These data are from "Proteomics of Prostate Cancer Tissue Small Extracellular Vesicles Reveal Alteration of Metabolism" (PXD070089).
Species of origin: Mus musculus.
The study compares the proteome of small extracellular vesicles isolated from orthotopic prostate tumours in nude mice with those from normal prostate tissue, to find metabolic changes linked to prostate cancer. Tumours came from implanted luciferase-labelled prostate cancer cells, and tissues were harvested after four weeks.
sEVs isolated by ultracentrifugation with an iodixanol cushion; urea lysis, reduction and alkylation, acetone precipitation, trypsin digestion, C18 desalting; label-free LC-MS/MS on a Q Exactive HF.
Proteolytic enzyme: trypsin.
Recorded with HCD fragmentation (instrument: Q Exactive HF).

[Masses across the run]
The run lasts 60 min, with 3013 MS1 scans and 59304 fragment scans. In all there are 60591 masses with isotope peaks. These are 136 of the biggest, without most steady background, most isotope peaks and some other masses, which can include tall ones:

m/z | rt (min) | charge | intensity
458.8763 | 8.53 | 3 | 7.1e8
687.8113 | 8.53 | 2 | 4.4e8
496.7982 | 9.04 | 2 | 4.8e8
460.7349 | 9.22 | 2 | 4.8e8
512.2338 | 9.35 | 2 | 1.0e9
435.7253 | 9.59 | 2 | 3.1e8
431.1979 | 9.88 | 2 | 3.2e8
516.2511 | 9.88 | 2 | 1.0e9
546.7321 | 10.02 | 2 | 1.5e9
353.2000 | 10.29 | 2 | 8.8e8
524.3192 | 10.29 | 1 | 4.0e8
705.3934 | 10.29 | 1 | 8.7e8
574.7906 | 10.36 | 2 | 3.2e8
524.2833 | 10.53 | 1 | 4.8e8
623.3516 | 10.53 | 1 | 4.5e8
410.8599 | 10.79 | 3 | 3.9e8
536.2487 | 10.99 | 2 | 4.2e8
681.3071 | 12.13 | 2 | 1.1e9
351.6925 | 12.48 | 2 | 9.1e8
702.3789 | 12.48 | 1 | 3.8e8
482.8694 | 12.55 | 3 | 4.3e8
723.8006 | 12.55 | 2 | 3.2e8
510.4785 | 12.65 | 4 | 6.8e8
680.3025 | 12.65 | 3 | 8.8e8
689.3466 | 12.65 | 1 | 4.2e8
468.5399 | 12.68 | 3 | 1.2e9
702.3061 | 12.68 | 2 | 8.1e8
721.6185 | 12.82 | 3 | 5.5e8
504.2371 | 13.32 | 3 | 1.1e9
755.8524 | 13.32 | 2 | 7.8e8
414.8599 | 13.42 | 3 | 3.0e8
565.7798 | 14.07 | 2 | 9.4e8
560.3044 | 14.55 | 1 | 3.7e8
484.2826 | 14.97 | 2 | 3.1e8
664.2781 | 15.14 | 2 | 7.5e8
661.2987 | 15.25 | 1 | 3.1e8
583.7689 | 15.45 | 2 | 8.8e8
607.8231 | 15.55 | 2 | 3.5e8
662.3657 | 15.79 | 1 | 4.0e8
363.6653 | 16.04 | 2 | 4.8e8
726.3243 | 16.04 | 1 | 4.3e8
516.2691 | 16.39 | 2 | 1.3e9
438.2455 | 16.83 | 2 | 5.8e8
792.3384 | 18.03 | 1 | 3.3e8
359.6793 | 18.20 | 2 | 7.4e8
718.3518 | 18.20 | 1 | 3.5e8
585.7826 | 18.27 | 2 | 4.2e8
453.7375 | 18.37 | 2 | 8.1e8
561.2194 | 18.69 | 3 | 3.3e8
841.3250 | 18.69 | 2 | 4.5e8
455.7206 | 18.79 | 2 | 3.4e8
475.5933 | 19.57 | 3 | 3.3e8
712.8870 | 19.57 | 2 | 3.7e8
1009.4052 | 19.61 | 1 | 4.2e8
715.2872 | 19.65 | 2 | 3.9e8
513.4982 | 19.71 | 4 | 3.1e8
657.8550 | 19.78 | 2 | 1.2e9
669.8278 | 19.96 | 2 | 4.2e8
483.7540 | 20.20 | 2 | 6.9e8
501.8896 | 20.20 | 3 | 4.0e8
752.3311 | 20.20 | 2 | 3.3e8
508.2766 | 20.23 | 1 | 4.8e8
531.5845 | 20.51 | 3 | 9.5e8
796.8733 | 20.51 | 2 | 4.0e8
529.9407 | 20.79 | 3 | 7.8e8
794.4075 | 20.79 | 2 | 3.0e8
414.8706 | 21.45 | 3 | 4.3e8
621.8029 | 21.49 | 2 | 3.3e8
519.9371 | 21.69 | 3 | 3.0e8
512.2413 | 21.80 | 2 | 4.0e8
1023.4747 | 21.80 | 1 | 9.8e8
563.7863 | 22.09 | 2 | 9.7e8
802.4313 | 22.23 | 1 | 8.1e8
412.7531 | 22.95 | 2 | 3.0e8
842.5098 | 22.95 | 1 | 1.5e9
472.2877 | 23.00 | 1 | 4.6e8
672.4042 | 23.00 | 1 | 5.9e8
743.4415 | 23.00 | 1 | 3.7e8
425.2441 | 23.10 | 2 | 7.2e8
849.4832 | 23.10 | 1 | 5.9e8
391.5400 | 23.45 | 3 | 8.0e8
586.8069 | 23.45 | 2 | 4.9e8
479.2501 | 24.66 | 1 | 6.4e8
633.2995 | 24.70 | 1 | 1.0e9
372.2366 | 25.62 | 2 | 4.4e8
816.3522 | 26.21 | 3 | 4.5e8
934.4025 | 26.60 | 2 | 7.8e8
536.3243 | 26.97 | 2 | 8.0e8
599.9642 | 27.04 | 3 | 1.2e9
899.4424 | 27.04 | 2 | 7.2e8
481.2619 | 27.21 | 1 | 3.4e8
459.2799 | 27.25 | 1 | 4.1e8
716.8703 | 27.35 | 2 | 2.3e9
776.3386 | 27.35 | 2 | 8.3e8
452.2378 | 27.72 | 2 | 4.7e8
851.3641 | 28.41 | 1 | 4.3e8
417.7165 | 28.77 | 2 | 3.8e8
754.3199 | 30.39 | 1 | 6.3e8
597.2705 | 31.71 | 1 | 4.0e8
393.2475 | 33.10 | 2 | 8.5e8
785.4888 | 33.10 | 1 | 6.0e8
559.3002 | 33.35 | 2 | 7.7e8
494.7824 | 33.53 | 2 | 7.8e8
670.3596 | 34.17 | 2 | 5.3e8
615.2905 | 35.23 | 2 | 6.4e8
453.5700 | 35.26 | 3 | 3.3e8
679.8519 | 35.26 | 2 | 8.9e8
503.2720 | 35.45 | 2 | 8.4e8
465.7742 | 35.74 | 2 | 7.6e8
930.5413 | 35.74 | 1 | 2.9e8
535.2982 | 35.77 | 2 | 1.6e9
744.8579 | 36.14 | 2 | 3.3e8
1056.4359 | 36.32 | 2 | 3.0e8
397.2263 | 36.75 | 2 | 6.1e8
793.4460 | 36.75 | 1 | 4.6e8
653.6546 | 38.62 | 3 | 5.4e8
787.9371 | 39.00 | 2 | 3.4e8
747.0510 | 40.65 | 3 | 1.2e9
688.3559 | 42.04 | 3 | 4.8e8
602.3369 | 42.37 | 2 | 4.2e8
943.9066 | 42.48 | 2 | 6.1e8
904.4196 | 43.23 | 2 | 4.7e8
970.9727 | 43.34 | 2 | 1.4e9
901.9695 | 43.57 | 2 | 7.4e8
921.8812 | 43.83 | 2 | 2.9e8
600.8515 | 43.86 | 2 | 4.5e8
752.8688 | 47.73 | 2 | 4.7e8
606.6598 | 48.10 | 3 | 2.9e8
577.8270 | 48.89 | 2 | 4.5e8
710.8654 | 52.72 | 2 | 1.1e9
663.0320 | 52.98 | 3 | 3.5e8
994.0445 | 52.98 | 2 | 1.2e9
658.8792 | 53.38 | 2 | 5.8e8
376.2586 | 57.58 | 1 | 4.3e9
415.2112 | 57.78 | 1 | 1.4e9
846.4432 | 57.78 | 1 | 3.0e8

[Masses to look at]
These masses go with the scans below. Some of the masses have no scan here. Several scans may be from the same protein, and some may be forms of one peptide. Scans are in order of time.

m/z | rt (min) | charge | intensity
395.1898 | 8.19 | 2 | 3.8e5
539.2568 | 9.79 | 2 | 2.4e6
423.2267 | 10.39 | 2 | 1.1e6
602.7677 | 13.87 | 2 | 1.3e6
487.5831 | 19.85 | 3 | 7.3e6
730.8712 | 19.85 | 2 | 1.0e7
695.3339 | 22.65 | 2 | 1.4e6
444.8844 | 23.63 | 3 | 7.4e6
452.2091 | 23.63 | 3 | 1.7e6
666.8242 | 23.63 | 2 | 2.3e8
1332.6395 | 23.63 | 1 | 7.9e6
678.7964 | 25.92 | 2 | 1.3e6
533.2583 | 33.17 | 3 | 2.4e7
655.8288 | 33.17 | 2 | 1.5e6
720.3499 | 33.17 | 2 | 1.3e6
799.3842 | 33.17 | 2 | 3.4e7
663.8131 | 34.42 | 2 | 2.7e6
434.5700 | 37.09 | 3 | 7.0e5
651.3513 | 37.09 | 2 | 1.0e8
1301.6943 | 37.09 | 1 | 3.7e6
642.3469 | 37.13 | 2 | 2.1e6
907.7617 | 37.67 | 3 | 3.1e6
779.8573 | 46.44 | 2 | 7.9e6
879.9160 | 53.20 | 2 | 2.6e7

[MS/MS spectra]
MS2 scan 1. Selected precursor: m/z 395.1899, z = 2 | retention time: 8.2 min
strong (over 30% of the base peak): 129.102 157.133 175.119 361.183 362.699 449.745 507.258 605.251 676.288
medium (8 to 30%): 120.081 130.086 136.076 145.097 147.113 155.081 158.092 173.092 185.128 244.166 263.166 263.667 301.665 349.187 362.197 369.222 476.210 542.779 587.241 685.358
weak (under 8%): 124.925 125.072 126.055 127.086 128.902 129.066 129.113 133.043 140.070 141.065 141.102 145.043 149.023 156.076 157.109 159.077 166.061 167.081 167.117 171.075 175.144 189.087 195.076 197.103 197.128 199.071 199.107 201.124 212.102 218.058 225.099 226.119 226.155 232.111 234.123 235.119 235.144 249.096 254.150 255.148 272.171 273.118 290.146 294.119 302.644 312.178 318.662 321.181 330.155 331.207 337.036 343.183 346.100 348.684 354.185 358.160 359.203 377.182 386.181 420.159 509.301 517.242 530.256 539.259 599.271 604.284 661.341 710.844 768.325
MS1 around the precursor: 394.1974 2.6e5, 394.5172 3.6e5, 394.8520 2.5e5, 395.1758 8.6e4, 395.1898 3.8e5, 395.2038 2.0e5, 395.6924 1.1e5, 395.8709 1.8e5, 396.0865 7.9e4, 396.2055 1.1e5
Ion assignments: y6 (676.29); y1 (175.12); y5 (605.25); a2 (157.13); y3 (361.18); y4 (476.21); b2 (185.13); y5-H2O (587.24); y1-NH3 (158.09); y2-NH3 (273.12); imm R (129.11); b2-H2O (167.12); y2 (290.15); y1-H2O (157.11); precursor-H2O++ (386.18)
Possible sequences:
1. IAEDADR: 0.99
Source protein: Tropomyosin alpha-1 chain (Tpm1, P58771)

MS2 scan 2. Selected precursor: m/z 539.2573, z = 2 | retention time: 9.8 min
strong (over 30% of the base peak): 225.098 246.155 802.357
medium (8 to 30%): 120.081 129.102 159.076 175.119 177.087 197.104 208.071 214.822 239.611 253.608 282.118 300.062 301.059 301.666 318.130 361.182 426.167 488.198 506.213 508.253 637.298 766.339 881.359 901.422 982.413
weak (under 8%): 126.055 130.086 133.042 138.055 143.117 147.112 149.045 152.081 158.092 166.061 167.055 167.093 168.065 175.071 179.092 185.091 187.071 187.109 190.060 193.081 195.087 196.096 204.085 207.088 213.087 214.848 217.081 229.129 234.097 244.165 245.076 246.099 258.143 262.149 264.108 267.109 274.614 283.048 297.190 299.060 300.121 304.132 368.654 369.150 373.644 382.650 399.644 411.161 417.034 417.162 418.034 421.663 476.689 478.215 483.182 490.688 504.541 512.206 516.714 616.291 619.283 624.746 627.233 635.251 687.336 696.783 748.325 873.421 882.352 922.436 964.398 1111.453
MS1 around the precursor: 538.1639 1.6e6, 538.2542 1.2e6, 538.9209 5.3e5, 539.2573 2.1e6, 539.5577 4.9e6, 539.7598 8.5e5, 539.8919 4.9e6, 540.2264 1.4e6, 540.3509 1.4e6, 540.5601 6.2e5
Ion assignments: b8 (802.36); y2-H2O (159.08); y2 (177.09); b9 (901.42); b6 (616.29); b10-NH3++ (478.22); b7 (687.34); y3-H2O (258.14)
Possible sequences:
1. KATDAEADVAS: 0.60
Source protein: Tropomyosin alpha-1 chain (Tpm1, P58771) (or a close relative), if the peptide is right

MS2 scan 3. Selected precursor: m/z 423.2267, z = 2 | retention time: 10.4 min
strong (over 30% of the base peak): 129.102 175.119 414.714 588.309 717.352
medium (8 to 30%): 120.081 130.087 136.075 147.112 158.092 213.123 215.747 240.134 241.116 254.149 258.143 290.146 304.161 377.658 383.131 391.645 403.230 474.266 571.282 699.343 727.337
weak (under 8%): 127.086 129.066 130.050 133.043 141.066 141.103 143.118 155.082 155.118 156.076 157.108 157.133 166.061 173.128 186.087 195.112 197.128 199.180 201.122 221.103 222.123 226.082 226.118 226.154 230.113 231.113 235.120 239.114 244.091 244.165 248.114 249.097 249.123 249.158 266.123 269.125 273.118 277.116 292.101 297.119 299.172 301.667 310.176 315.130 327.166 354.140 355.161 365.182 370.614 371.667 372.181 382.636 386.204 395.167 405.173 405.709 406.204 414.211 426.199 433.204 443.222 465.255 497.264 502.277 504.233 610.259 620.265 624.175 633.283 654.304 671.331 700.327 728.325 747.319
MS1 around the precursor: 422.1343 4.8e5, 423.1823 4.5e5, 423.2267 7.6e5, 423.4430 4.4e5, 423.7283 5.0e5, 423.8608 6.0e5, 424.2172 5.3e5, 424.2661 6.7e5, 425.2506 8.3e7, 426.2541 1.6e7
Ion assignments: y6 (717.35); y5 (588.31); y1 (175.12); precursor-NH3++ (414.71); y4 (474.27); b2-H2O (240.13); y3 (403.23); y6-H2O (699.34); y5-NH3 (571.28); y2 (290.15); b2 (258.14); y1-NH3 (158.09); b2-NH3 (241.12); y6-NH3 (700.33); y2-NH3 (273.12); y3-NH3 (386.20); b3-NH3 (355.16); internal ENA (315.13); b6 (671.33); internal NA (186.09); y1-H2O (157.11); internal ENA-H2O (297.12); b4-NH3 (426.20); internal EN (244.09); b6-NH3 (654.30); b6-H2O++ (327.17); internal NAI (299.17); internal EN-H2O (226.08); b4 (443.22)
Possible sequences:
1. KENAIDR: 0.50
2. KENALDR: 0.50
I/L variants: identical fragment masses.
Source protein: Tropomyosin alpha-1 chain (Tpm1, P58771) (or a close relative)

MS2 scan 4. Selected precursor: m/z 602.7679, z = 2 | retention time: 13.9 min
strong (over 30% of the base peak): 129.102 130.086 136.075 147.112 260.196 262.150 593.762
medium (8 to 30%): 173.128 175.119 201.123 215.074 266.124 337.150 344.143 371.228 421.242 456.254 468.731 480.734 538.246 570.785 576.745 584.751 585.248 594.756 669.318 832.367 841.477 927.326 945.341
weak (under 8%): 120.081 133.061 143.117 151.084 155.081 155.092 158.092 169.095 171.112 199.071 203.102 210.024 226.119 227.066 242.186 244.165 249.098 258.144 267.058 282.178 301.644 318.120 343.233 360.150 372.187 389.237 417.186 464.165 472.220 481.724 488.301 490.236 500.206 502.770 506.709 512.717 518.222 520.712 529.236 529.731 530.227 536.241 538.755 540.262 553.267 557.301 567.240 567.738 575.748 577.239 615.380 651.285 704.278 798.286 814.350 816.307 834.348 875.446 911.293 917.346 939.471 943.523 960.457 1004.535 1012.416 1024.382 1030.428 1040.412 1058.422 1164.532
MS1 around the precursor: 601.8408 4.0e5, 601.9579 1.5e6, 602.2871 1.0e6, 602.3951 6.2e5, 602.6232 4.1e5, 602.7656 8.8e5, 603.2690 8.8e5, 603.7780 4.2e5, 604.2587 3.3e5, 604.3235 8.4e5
Ion assignments: y1-H2O (129.10); y1 (147.11); y1-NH3 (130.09); precursor-H2O++ (593.76); y2 (260.20); imm Y (136.08); b7 (945.34); y6 (832.37); y7++ (480.73); y3-H2O (371.23); b7-H2O (927.33); y8++ (538.25); b8 (1058.42); y7-NH3++ (472.22); y2-H2O (242.19); y3 (389.24); y4 (540.26); b8-H2O++ (520.71); b4-H2O (518.22); a8 (1030.43); b7-H2O++ (464.17); y7 (960.46); y6-H2O (814.35); a7 (917.35); b8-H2O (1040.41); b2-H2O (227.07); y8-NH3++ M+1 (530.23); b6-H2O (798.29); y8-NH3++ (529.73)
Possible sequences:
1. EDKYEEEIK with a sodium ion in place of a proton (+21.982 Da); the site is not settled: 0.90
Source protein: Tropomyosin alpha-1 chain (Tpm1, P58771) (or a close relative)

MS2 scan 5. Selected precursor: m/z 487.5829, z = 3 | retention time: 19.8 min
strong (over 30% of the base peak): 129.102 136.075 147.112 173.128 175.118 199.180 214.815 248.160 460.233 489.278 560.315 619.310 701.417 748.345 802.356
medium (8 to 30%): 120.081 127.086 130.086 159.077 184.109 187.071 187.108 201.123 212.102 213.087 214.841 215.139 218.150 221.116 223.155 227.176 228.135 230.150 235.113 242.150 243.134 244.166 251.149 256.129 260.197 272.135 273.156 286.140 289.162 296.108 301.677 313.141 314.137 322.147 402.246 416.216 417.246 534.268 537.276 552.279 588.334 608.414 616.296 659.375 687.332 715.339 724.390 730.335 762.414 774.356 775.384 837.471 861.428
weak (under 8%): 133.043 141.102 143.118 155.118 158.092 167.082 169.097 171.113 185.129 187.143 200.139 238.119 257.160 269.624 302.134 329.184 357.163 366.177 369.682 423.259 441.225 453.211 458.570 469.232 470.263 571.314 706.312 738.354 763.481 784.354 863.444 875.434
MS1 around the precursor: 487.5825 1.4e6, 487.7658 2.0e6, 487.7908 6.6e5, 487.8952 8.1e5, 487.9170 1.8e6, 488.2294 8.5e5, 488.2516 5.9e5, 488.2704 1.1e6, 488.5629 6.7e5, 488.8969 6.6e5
Ion assignments: y5 (560.32); y4 (489.28); b8 (802.36); y1 (175.12); b6 (616.30); y3 (402.25); y2 (289.16); internal ADV (286.14); b7 (687.33); y6 (659.38); y2-NH3 (272.14); b4 (416.22); b2 (200.14); b5-H2O (469.23); b8-H2O (784.35); y1-NH3 (158.09)
Possible sequences:
1. KATDAEADVASLNR: 0.99
Source protein: Tropomyosin alpha-1 chain (Tpm1, P58771) (or a close relative)

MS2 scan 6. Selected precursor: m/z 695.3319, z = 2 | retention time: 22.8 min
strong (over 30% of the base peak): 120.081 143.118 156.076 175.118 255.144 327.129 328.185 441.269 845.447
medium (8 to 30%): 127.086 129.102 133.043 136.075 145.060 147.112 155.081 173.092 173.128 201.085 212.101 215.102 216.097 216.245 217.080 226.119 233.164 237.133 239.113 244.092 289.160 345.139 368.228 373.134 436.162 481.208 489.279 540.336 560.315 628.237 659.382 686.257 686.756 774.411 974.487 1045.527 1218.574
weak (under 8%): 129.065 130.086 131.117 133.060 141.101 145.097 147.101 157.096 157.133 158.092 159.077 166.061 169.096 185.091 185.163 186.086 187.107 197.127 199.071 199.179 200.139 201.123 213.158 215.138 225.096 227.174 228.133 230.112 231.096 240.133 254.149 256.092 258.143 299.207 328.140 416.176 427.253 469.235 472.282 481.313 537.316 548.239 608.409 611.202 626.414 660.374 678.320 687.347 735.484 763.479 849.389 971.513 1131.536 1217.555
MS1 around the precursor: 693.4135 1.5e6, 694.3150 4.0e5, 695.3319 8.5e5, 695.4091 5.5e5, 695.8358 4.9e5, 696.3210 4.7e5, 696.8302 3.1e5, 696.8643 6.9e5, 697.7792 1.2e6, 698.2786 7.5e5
Compared with scan 5, this peptide measures about 71.08 Da lighter. Recurring here: scan 5's y1, y2, y4, y5 and y6. Moved by the same mass: scan 5's b4 to 345.14 (b3 here).
Ion assignments: b3-H2O (327.13); y1 (175.12); y8 (845.45); y9 (974.49); y6 (659.38); y5 (560.32); y7 (774.41); b3 (345.14); y10 (1045.53); y2 (289.16); b2 (173.09); y4 (489.28); internal D[Carbamidomethyl]AE (373.13); b2-H2O (155.08); b4 (416.18); internal VAS (258.14); y11 (1217.56); a2 (145.10); y1-NH3 (158.09); internal VAS-H2O (240.13)
Possible sequences:
1. ATD[Carbamidomethyl]AEADVASLNR: 0.85
Source protein: Tropomyosin alpha-1 chain (Tpm1, P58771) (or a close relative)

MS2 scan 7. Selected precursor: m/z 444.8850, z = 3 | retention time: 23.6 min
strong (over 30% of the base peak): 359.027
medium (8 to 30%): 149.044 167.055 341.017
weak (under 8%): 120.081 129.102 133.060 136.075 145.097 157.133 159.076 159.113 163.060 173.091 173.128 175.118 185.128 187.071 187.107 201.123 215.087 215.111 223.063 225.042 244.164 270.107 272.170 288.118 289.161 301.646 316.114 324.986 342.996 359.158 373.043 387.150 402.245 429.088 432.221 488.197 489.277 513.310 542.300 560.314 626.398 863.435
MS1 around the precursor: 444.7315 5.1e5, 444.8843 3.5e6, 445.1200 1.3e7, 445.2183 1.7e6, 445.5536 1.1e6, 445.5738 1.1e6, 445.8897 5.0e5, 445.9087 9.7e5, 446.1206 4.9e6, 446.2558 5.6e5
Compared with scan 6, this peptide measures about 57.02 Da lighter. Shared peaks include scan 6's b2, y1, y2, y4 and y5. Moved by the same mass: scan 6's b3 to 288.12, b4 to 359.16.
Ion assignments: y4 (489.28); y5 (560.31); y1 (175.12); y3 (402.25); y2 (289.16); b3 (288.12); b2 (173.09); a2 (145.10); b4 (359.16); b5 (488.20); b3-H2O (270.11); y5-H2O (542.30)
Possible sequences:
1. ATDAEADVASLNR: 0.90
Source protein: Tropomyosin alpha-1 chain (Tpm1, P58771) (or a close relative)

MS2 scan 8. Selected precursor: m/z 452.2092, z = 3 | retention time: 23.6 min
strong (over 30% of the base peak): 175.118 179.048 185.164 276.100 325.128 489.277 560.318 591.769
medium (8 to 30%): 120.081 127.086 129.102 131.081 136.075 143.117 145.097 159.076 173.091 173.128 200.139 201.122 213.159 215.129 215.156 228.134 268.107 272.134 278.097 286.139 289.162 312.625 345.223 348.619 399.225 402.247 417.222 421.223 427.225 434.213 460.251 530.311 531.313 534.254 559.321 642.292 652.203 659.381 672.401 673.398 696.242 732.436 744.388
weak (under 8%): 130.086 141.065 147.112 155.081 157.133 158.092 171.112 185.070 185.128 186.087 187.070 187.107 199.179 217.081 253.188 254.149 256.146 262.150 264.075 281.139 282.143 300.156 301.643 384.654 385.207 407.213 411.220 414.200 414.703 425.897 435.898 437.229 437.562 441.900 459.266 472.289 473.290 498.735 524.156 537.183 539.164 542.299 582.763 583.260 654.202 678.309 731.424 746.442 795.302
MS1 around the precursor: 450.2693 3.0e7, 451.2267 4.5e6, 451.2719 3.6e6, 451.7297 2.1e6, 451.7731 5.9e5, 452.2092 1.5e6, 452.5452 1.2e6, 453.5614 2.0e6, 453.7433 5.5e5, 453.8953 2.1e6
Compared with scan 7, the neutral mass is about 21.97 Da heavier. Recurring here: scan 7's b2, y1, y2, y3, y4 and y5.
Ion assignments: y5 (560.32); y4 (489.28); y11++ (591.77); y1 (175.12); b7 (696.24); y10++ (534.25); a2 (145.10); y2 (289.16); y3 (402.25); y12++ (642.29); b2 (173.09); y2-NH3 (272.13); y8++ (434.21); y6 (659.38); y1-NH3 (158.09); b2-H2O (155.08); y11-NH3++ (583.26); b8 (795.30); y9++ (498.74); y11-H2O++ (582.76); y5-H2O (542.30)
Possible sequences:
1. ATDAEADVASLNR + a sodium ion in place of a proton (+21.982 Da) (site open): 0.90
Source protein: Tropomyosin alpha-1 chain (Tpm1, P58771) (or a close relative)

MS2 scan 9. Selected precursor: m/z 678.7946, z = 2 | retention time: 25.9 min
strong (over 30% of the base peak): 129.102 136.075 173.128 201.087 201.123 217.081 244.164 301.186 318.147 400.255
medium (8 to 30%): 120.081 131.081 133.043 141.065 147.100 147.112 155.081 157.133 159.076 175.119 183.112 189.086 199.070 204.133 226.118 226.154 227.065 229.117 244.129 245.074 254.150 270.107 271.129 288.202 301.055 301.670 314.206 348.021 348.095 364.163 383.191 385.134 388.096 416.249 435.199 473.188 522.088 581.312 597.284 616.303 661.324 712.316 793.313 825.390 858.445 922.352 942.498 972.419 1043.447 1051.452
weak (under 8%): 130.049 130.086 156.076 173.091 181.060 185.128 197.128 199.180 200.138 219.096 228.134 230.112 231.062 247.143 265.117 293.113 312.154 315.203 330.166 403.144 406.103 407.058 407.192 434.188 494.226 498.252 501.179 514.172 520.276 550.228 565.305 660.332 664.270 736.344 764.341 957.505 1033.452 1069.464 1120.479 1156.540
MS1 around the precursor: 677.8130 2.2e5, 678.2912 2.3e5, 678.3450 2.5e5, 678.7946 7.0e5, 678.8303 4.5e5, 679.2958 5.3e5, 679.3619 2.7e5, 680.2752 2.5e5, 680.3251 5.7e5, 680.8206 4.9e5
Ion assignments: imm Y (136.08); y2-H2O (201.09); b2-H2O (141.07); b2 (159.08); b3-H2O (270.11); y6 (712.32); a2 (131.08); y7 (825.39); b9 (1051.45); y5 (597.28); internal DELD (473.19); b4-H2O (385.13); y9 (1069.46); internal DKY (407.19); b9-H2O (1033.45); b5-H2O (514.17); internal DKYS (494.23); y2 (219.10); internal LDKY (520.28); b4 (403.14); b10-H2O (1120.48)
Possible sequences:
1. GTEDELDKYSEA: 0.99
Source protein: Tropomyosin alpha-1 chain (Tpm1, P58771) (or a close relative)

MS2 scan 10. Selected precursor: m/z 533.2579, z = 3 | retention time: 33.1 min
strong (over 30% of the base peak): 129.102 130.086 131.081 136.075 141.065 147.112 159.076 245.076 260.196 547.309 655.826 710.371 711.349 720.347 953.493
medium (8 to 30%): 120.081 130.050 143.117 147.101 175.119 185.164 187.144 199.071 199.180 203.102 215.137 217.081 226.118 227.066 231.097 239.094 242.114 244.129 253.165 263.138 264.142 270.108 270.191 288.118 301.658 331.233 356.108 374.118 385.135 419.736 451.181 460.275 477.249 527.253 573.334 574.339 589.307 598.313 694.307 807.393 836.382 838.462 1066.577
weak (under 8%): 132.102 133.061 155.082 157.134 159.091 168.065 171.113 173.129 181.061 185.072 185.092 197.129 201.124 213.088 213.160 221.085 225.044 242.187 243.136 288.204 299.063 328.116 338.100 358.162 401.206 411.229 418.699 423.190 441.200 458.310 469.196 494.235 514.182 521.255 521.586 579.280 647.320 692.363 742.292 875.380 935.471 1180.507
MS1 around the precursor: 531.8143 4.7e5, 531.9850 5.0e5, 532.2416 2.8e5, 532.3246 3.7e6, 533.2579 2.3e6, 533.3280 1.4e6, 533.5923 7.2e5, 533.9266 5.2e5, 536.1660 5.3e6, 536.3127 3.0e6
Compared with scan 9, this peptide measures about 241.18 Da heavier. Shared peaks include that scan's b2. Shifted by that mass: scan 9's y2 to 460.28 (y4 here), y5 to 838.46 (y7 here), y6 to 953.49 (y8 here), y7 to 1066.58 (y9 here).
Ion assignments: a2 (131.08); y1-H2O (129.10); y1 (147.11); b2 (159.08); y12++ (720.35); y1-NH3 (130.09); y11++ (655.83); y6 (710.37); b2-H2O (141.07); imm Y (136.08); internal ED (245.08); y5 (547.31); y2 (260.20); y8 (953.49); y3 (331.23); internal EDE (374.12); y10++ (598.31); y7 (838.46); internal SE (217.08); internal ED-H2O (227.07); y10-H2O++ (589.31); internal TE-CO (203.10); precursor-H2O+++ (527.25); y8++ (477.25); internal EDE-H2O (356.11); y7++ (419.74); internal DK (244.13); b3-H2O (270.11); b3 (288.12); internal SE-H2O (199.07); internal YSEA (451.18); y4 (460.28); internal TE (231.10); y9 (1066.58); b4-H2O (385.14); y6-H2O (692.36); internal TE-H2O (213.09); b5-H2O (514.18); internal DEL (358.16); b7-H2O (742.29); y2-H2O (242.19)
Possible sequences:
1. GTEDELDKYSEALK: 0.99
Source protein: Tropomyosin alpha-1 chain (Tpm1, P58771) (or a close relative)

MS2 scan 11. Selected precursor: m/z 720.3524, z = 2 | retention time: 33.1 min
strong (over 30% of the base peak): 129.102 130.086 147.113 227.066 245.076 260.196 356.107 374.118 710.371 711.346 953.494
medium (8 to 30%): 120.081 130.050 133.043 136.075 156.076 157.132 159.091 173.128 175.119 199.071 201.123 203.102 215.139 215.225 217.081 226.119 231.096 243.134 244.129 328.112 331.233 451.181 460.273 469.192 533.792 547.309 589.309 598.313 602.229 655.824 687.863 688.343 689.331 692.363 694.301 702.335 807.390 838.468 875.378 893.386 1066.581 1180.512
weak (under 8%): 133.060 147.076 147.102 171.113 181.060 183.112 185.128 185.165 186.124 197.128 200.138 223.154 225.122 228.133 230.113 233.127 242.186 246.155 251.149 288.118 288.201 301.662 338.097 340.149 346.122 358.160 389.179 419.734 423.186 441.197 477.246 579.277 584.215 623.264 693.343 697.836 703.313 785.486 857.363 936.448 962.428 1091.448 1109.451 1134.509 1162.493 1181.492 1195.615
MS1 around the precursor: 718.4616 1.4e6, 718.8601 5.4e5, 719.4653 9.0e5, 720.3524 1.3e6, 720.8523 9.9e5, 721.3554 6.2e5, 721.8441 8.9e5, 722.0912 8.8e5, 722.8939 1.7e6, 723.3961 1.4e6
Compared with scan 10, the neutral mass is about 158.06 Da lighter. The two peak together, so the shorter may have broken off the longer in the ion source. Recurring here: that scan's y6, y7, y7++, y8, y8++, y9, y10++ and y11++.
Ion assignments: y1 (147.11); y1-H2O (129.10); precursor-H2O++ (711.35); y1-NH3 (130.09); b3 (374.12); b2 (245.08); y8 (953.49); y2 (260.20); b2-H2O (227.07); y6 (710.37); b3-H2O (356.11); y3 (331.23); y5 (547.31); imm Y (136.08); y7 (838.47); y10++ (598.31); y10-H2O++ (589.31); a2 (217.08); y11++ (655.82); y9 (1066.58); internal DK (244.13); internal EL-CO (215.14); y9++ (533.79); y6-H2O (692.36); b10 (1180.51); internal YSEA (451.18); b4-H2O (469.19); b7 (893.39); internal AL-CO (157.13); y4 (460.27); b7-H2O (875.38); internal EL (243.13); b5 (602.23); internal SEA (288.12); b9-H2O (1091.45); b10-H2O (1162.49); b5-H2O (584.22); b9 (1109.45); internal AL (185.13); y7++ (419.73); internal DEL (358.16); y10 (1195.62); internal EL-H2O (225.12); y2-H2O (242.19); a3 (346.12); y8++ (477.25); internal DEL-H2O (340.15); y6-NH3 (693.34)
Possible sequences:
1. EDELDKYSEALK: 0.99
Source protein: Tropomyosin alpha-1 chain (Tpm1, P58771) (or a close relative)

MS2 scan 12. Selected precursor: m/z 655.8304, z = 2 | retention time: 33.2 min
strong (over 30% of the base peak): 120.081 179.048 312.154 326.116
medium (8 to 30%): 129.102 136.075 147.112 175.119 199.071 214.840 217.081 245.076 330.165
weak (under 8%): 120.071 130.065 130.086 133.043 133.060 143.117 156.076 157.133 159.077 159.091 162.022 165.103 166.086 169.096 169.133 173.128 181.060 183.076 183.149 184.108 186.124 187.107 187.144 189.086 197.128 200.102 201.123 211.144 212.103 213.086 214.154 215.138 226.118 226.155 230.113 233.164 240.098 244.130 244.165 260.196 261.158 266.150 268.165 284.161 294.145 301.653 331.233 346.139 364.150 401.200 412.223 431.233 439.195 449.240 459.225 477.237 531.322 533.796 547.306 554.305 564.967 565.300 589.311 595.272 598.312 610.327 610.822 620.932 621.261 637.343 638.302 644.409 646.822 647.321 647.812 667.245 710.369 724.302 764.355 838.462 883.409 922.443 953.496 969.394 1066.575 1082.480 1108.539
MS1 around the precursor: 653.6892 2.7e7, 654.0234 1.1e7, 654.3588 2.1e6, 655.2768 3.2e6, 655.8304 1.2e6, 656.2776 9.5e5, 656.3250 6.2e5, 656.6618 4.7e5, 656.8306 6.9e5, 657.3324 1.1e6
Relative to scan 11, the neutral mass is about 129.04 Da lighter. The two peak together, so the shorter may have broken off the longer in the ion source. Shared peaks include that scan's y3, y5, y6, y7, y8, y9, y9++ and y10++. Shifted by that mass: that scan's b3 to 245.08 (b2 here).
Ion assignments: a3 (330.17); a2 (217.08); y1-H2O (129.10); b2 (245.08); y1 (147.11); imm Y (136.08); y1-NH3 (130.09); y6 (710.37); precursor-H2O++ M+1 (647.32); y8 (953.50); y9++ (533.80); precursor-H2O++ (646.82); y7 (838.46); y2 (260.20); y5 (547.31); y3 (331.23); y9 (1066.58); y10-H2O++ (589.31); y10++ (598.31)
Possible sequences:
1. DELDKYSEALK: 0.98
Source protein: Tropomyosin alpha-1 chain (Tpm1, P58771) (or a close relative)

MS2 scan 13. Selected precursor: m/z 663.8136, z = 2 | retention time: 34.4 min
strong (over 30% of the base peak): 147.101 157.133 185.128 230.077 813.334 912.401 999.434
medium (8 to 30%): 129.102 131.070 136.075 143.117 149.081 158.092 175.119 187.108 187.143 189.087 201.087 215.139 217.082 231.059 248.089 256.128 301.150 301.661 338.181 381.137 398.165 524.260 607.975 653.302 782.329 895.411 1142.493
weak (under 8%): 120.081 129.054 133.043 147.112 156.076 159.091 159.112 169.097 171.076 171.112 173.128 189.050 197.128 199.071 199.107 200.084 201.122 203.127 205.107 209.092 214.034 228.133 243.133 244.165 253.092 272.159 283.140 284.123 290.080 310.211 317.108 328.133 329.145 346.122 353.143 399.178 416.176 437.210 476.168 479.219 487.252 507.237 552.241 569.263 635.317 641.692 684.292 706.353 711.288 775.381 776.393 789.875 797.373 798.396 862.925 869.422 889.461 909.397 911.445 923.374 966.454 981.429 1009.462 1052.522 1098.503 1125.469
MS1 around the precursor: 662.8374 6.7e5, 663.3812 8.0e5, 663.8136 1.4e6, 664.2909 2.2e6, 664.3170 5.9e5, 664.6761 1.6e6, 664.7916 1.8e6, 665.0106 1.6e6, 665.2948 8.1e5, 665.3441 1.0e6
Ion assignments: a2 (157.13); y2-H2O (230.08); b2 (185.13); y10 (1142.49); y2 (248.09); b8 (895.41); y2-NH3 (231.06); b9 (966.45); internal LDHA (437.21); y10-NH3 (1125.47); b3 (272.16); a3 (244.17); internal SEE (346.12); y5 (569.26); y8-NH3 (909.40); y6 (684.29); y7 (797.37); y5-NH3 (552.24)
Possible sequences:
1. AISEELDHALND: 0.99
Source protein: Tropomyosin alpha-1 chain (Tpm1, P58771)

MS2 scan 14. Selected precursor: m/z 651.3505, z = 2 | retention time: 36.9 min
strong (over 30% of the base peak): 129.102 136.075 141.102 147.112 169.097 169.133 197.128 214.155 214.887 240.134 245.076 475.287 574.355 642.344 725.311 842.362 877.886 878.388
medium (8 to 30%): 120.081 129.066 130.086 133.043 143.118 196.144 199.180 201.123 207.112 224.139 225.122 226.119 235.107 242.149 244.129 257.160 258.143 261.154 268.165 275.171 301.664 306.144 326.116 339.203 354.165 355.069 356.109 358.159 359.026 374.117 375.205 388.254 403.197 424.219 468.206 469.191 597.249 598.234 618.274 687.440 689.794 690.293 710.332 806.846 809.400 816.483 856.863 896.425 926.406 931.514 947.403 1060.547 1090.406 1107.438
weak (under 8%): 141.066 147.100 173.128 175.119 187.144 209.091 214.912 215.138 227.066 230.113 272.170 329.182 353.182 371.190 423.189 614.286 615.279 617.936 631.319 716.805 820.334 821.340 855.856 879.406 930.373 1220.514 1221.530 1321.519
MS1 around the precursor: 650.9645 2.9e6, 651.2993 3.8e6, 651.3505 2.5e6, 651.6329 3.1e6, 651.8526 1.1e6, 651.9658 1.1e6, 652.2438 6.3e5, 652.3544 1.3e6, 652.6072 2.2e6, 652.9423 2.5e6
Ion assignments: y4 (475.29); y1-H2O (129.10); precursor-H2O++ (642.34); y1 (147.11); a2 (214.16); y5 (574.36); b4-NH3 (469.19); y9 (1060.55); y1-NH3 (130.09); b2 (242.15); y2-NH3 (258.14); b2-NH3 (225.12); y2 (275.17); y6 (687.44); y8 (931.51); b2-H2O (224.14); b5-NH3 (598.23); y2-H2O (257.16); y3 (388.25); y7 (816.48); internal EDE-H2O (356.11); internal LED (358.16); b5-H2O (597.25); b3-NH3 (354.17); b4-H2O (468.21); b6-H2O (710.33); b8-H2O (896.43); b7-H2O (809.40); internal EDE (374.12); internal SLQ (329.18); b3-H2O (353.18); b3 (371.19)
Possible sequences:
1. QLEDELVSLQK: 0.99
Source protein: Tropomyosin alpha-1 chain (Tpm1, P58771)

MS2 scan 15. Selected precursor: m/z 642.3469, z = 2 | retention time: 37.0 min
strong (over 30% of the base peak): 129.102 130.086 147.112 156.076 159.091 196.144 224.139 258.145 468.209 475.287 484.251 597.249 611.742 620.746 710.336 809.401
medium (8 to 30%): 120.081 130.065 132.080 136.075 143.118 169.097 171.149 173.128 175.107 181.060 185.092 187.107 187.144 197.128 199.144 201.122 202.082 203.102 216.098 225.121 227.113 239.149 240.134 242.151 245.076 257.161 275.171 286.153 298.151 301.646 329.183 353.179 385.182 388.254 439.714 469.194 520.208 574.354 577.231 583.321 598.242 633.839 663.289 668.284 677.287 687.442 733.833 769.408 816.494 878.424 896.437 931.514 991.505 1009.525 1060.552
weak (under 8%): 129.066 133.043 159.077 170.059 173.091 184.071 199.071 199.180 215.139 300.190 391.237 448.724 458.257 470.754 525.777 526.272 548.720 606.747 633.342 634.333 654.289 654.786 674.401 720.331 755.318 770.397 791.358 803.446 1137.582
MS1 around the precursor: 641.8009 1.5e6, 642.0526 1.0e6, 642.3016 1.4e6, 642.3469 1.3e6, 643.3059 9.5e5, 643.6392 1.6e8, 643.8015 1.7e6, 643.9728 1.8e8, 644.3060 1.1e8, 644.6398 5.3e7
Relative to scan 14, this peptide measures about 18.01 Da lighter. Shared peaks include that scan's y1, y2, y3, y4, y5, y6, y7 and y8. Moved by the same mass: that scan's b3 to 353.18.
Ion assignments: b2-H2O (224.14); y4 (475.29); y1 (147.11); y2-NH3 (258.15); b6 (710.34); y1-H2O (129.10); b5 (597.25); y1-NH3 (130.09); b7 (809.40); b4 (468.21); b8-H2O (878.42); b8 (896.44); y2 (275.17); y2-H2O (257.16); b9-H2O (991.51); y5 (574.35); y6 (687.44); internal LE[Dehydrated]DE (469.19); y3 (388.25); b3 (353.18); b2-NH3 (225.12); internal SLQ (329.18); y7 (816.49); precursor-NH3++ (633.84); y8 (931.51); b9 (1009.53); b2 (242.15); b10 (1137.58); precursor-H2O++ (633.34); y4-NH3 (458.26); internal LVS (300.19)
Possible sequences:
1. QLE[Dehydrated]DELVSLQK: 0.70
2. QLEDE[Dehydrated]LVSLQK: 0.10
The site of the modification is ambiguous.
Source protein: Tropomyosin alpha-1 chain (Tpm1, P58771), if the peptide is right

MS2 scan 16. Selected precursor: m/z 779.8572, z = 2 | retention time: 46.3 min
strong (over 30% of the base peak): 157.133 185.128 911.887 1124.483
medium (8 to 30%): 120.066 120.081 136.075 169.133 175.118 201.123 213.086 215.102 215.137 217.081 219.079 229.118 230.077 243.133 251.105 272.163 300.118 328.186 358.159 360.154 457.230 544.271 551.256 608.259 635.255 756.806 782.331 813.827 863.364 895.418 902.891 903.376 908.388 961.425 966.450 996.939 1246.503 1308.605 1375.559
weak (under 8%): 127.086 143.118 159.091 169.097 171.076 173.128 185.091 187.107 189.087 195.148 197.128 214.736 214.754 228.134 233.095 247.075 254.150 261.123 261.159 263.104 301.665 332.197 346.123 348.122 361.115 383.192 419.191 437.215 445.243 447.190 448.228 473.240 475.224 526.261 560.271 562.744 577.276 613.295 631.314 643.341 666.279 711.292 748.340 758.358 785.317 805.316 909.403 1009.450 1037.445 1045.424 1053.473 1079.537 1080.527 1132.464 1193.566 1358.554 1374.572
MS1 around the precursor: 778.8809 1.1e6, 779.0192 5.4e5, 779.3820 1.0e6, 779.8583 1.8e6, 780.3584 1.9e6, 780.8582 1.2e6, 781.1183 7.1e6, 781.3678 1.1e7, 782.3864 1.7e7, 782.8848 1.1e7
Relative to scan 13, this peptide measures about 232.09 Da heavier. The peaks in common include that scan's b2, b3, b8 and b9. Moved by the same mass: that scan's y10 to 1374.57 (y12 here).
Ion assignments: a2 (157.13); b2 (185.13); b12 (1308.61); b9 (966.45); b8 (895.42); y2 (251.11); internal ELD (358.16); y1 (120.07); b3 (272.16); y2-H2O (233.10); b10 (1079.54); internal SEE (346.12); internal NDM (361.12); y3-H2O (348.12); y12 (1374.57); b3-H2O (254.15); b6 (643.34); b7 (758.36); internal LDHA (437.22); b11 (1193.57); b4-H2O (383.19)
Possible sequences:
1. AISEELDHALNDMT: 0.98
Source protein: Tropomyosin alpha-1 chain (Tpm1, P58771)

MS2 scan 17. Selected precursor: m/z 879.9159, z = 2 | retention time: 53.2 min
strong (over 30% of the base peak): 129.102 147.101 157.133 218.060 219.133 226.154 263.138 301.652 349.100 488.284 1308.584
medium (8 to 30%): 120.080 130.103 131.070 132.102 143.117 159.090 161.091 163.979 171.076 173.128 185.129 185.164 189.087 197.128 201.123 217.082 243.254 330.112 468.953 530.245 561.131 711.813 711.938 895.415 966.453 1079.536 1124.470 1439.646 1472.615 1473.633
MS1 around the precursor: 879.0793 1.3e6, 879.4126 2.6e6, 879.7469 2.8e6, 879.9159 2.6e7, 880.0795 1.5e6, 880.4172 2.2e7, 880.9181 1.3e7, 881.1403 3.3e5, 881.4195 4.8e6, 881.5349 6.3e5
Compared with scan 16, the neutral mass is about 200.12 Da heavier. Shared peaks include that scan's b2, b8, b9 and b10.
Ion assignments: a2 (157.13); y2 (219.13); b9 (966.45); b10 (1079.54); b2 (185.13); y2-H2O (201.12); b8 (895.42); b13 (1439.65); y1 (132.10); b5 (530.25); b13-NH3++ (711.81)
Possible sequences:
1. AISEELDHALNDMTSI: 0.99
Source protein: Tropomyosin alpha-1 chain (Tpm1, P58771)

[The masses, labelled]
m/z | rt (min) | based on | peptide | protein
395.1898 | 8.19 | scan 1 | IAEDADR | Tpm1
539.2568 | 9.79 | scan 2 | KATDAEADVAS (uncertain) | Tpm1 (or a close relative), if the peptide is right
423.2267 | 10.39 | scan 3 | KENAIDR (I or L uncertain) | Tpm1 (or a close relative)
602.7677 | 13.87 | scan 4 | EDKYEEEIK plus a sodium ion in place of a proton (+21.982 Da), site not determined | Tpm1 (or a close relative)
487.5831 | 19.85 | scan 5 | KATDAEADVASLNR | Tpm1 (or a close relative)
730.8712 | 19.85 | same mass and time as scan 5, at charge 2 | KATDAEADVASLNR | Tpm1 (or a close relative)
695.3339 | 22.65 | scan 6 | ATD[Carbamidomethyl]AEADVASLNR | Tpm1 (or a close relative)
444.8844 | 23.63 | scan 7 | ATDAEADVASLNR | Tpm1 (or a close relative)
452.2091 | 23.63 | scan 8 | ATDAEADVASLNR + a sodium ion in place of a proton (+21.982 Da) (site open) | Tpm1 (or a close relative)
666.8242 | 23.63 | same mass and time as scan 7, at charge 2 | ATDAEADVASLNR | Tpm1 (or a close relative)
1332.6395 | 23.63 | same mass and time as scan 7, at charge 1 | ATDAEADVASLNR | Tpm1 (or a close relative)
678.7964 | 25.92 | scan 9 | GTEDELDKYSEA | Tpm1 (or a close relative)
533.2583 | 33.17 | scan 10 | GTEDELDKYSEALK | Tpm1 (or a close relative)
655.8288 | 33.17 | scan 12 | DELDKYSEALK | Tpm1 (or a close relative)
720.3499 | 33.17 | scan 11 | EDELDKYSEALK | Tpm1 (or a close relative)
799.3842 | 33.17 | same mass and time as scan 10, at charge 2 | GTEDELDKYSEALK | Tpm1 (or a close relative)
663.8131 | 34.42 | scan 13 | AISEELDHALND | Tpm1
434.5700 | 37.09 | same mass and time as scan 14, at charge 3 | QLEDELVSLQK | Tpm1
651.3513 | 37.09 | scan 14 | QLEDELVSLQK | Tpm1
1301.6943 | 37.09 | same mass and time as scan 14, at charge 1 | QLEDELVSLQK | Tpm1
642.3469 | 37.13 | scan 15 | QLE[Dehydrated]DELVSLQK (uncertain) | Tpm1, if the peptide is right
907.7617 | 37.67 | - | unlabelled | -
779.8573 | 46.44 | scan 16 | AISEELDHALNDMT | Tpm1
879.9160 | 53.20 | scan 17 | AISEELDHALNDMTSI | Tpm1

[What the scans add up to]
- Scans 1, 3, 4, 5, 6, 7, 8, 9, 10, 11, 12, 13, 14, 16 and 17: 13 peptides of Tropomyosin alpha-1 chain (Tpm1, P58771). These scans cover residues 15-21, 38-48, 52-65, 77-90, 154-160, 218-226 and 269-284 of its 284 residues. 8 of the peptides could also come from a close relative. Scans 2 and 15 may belong here too.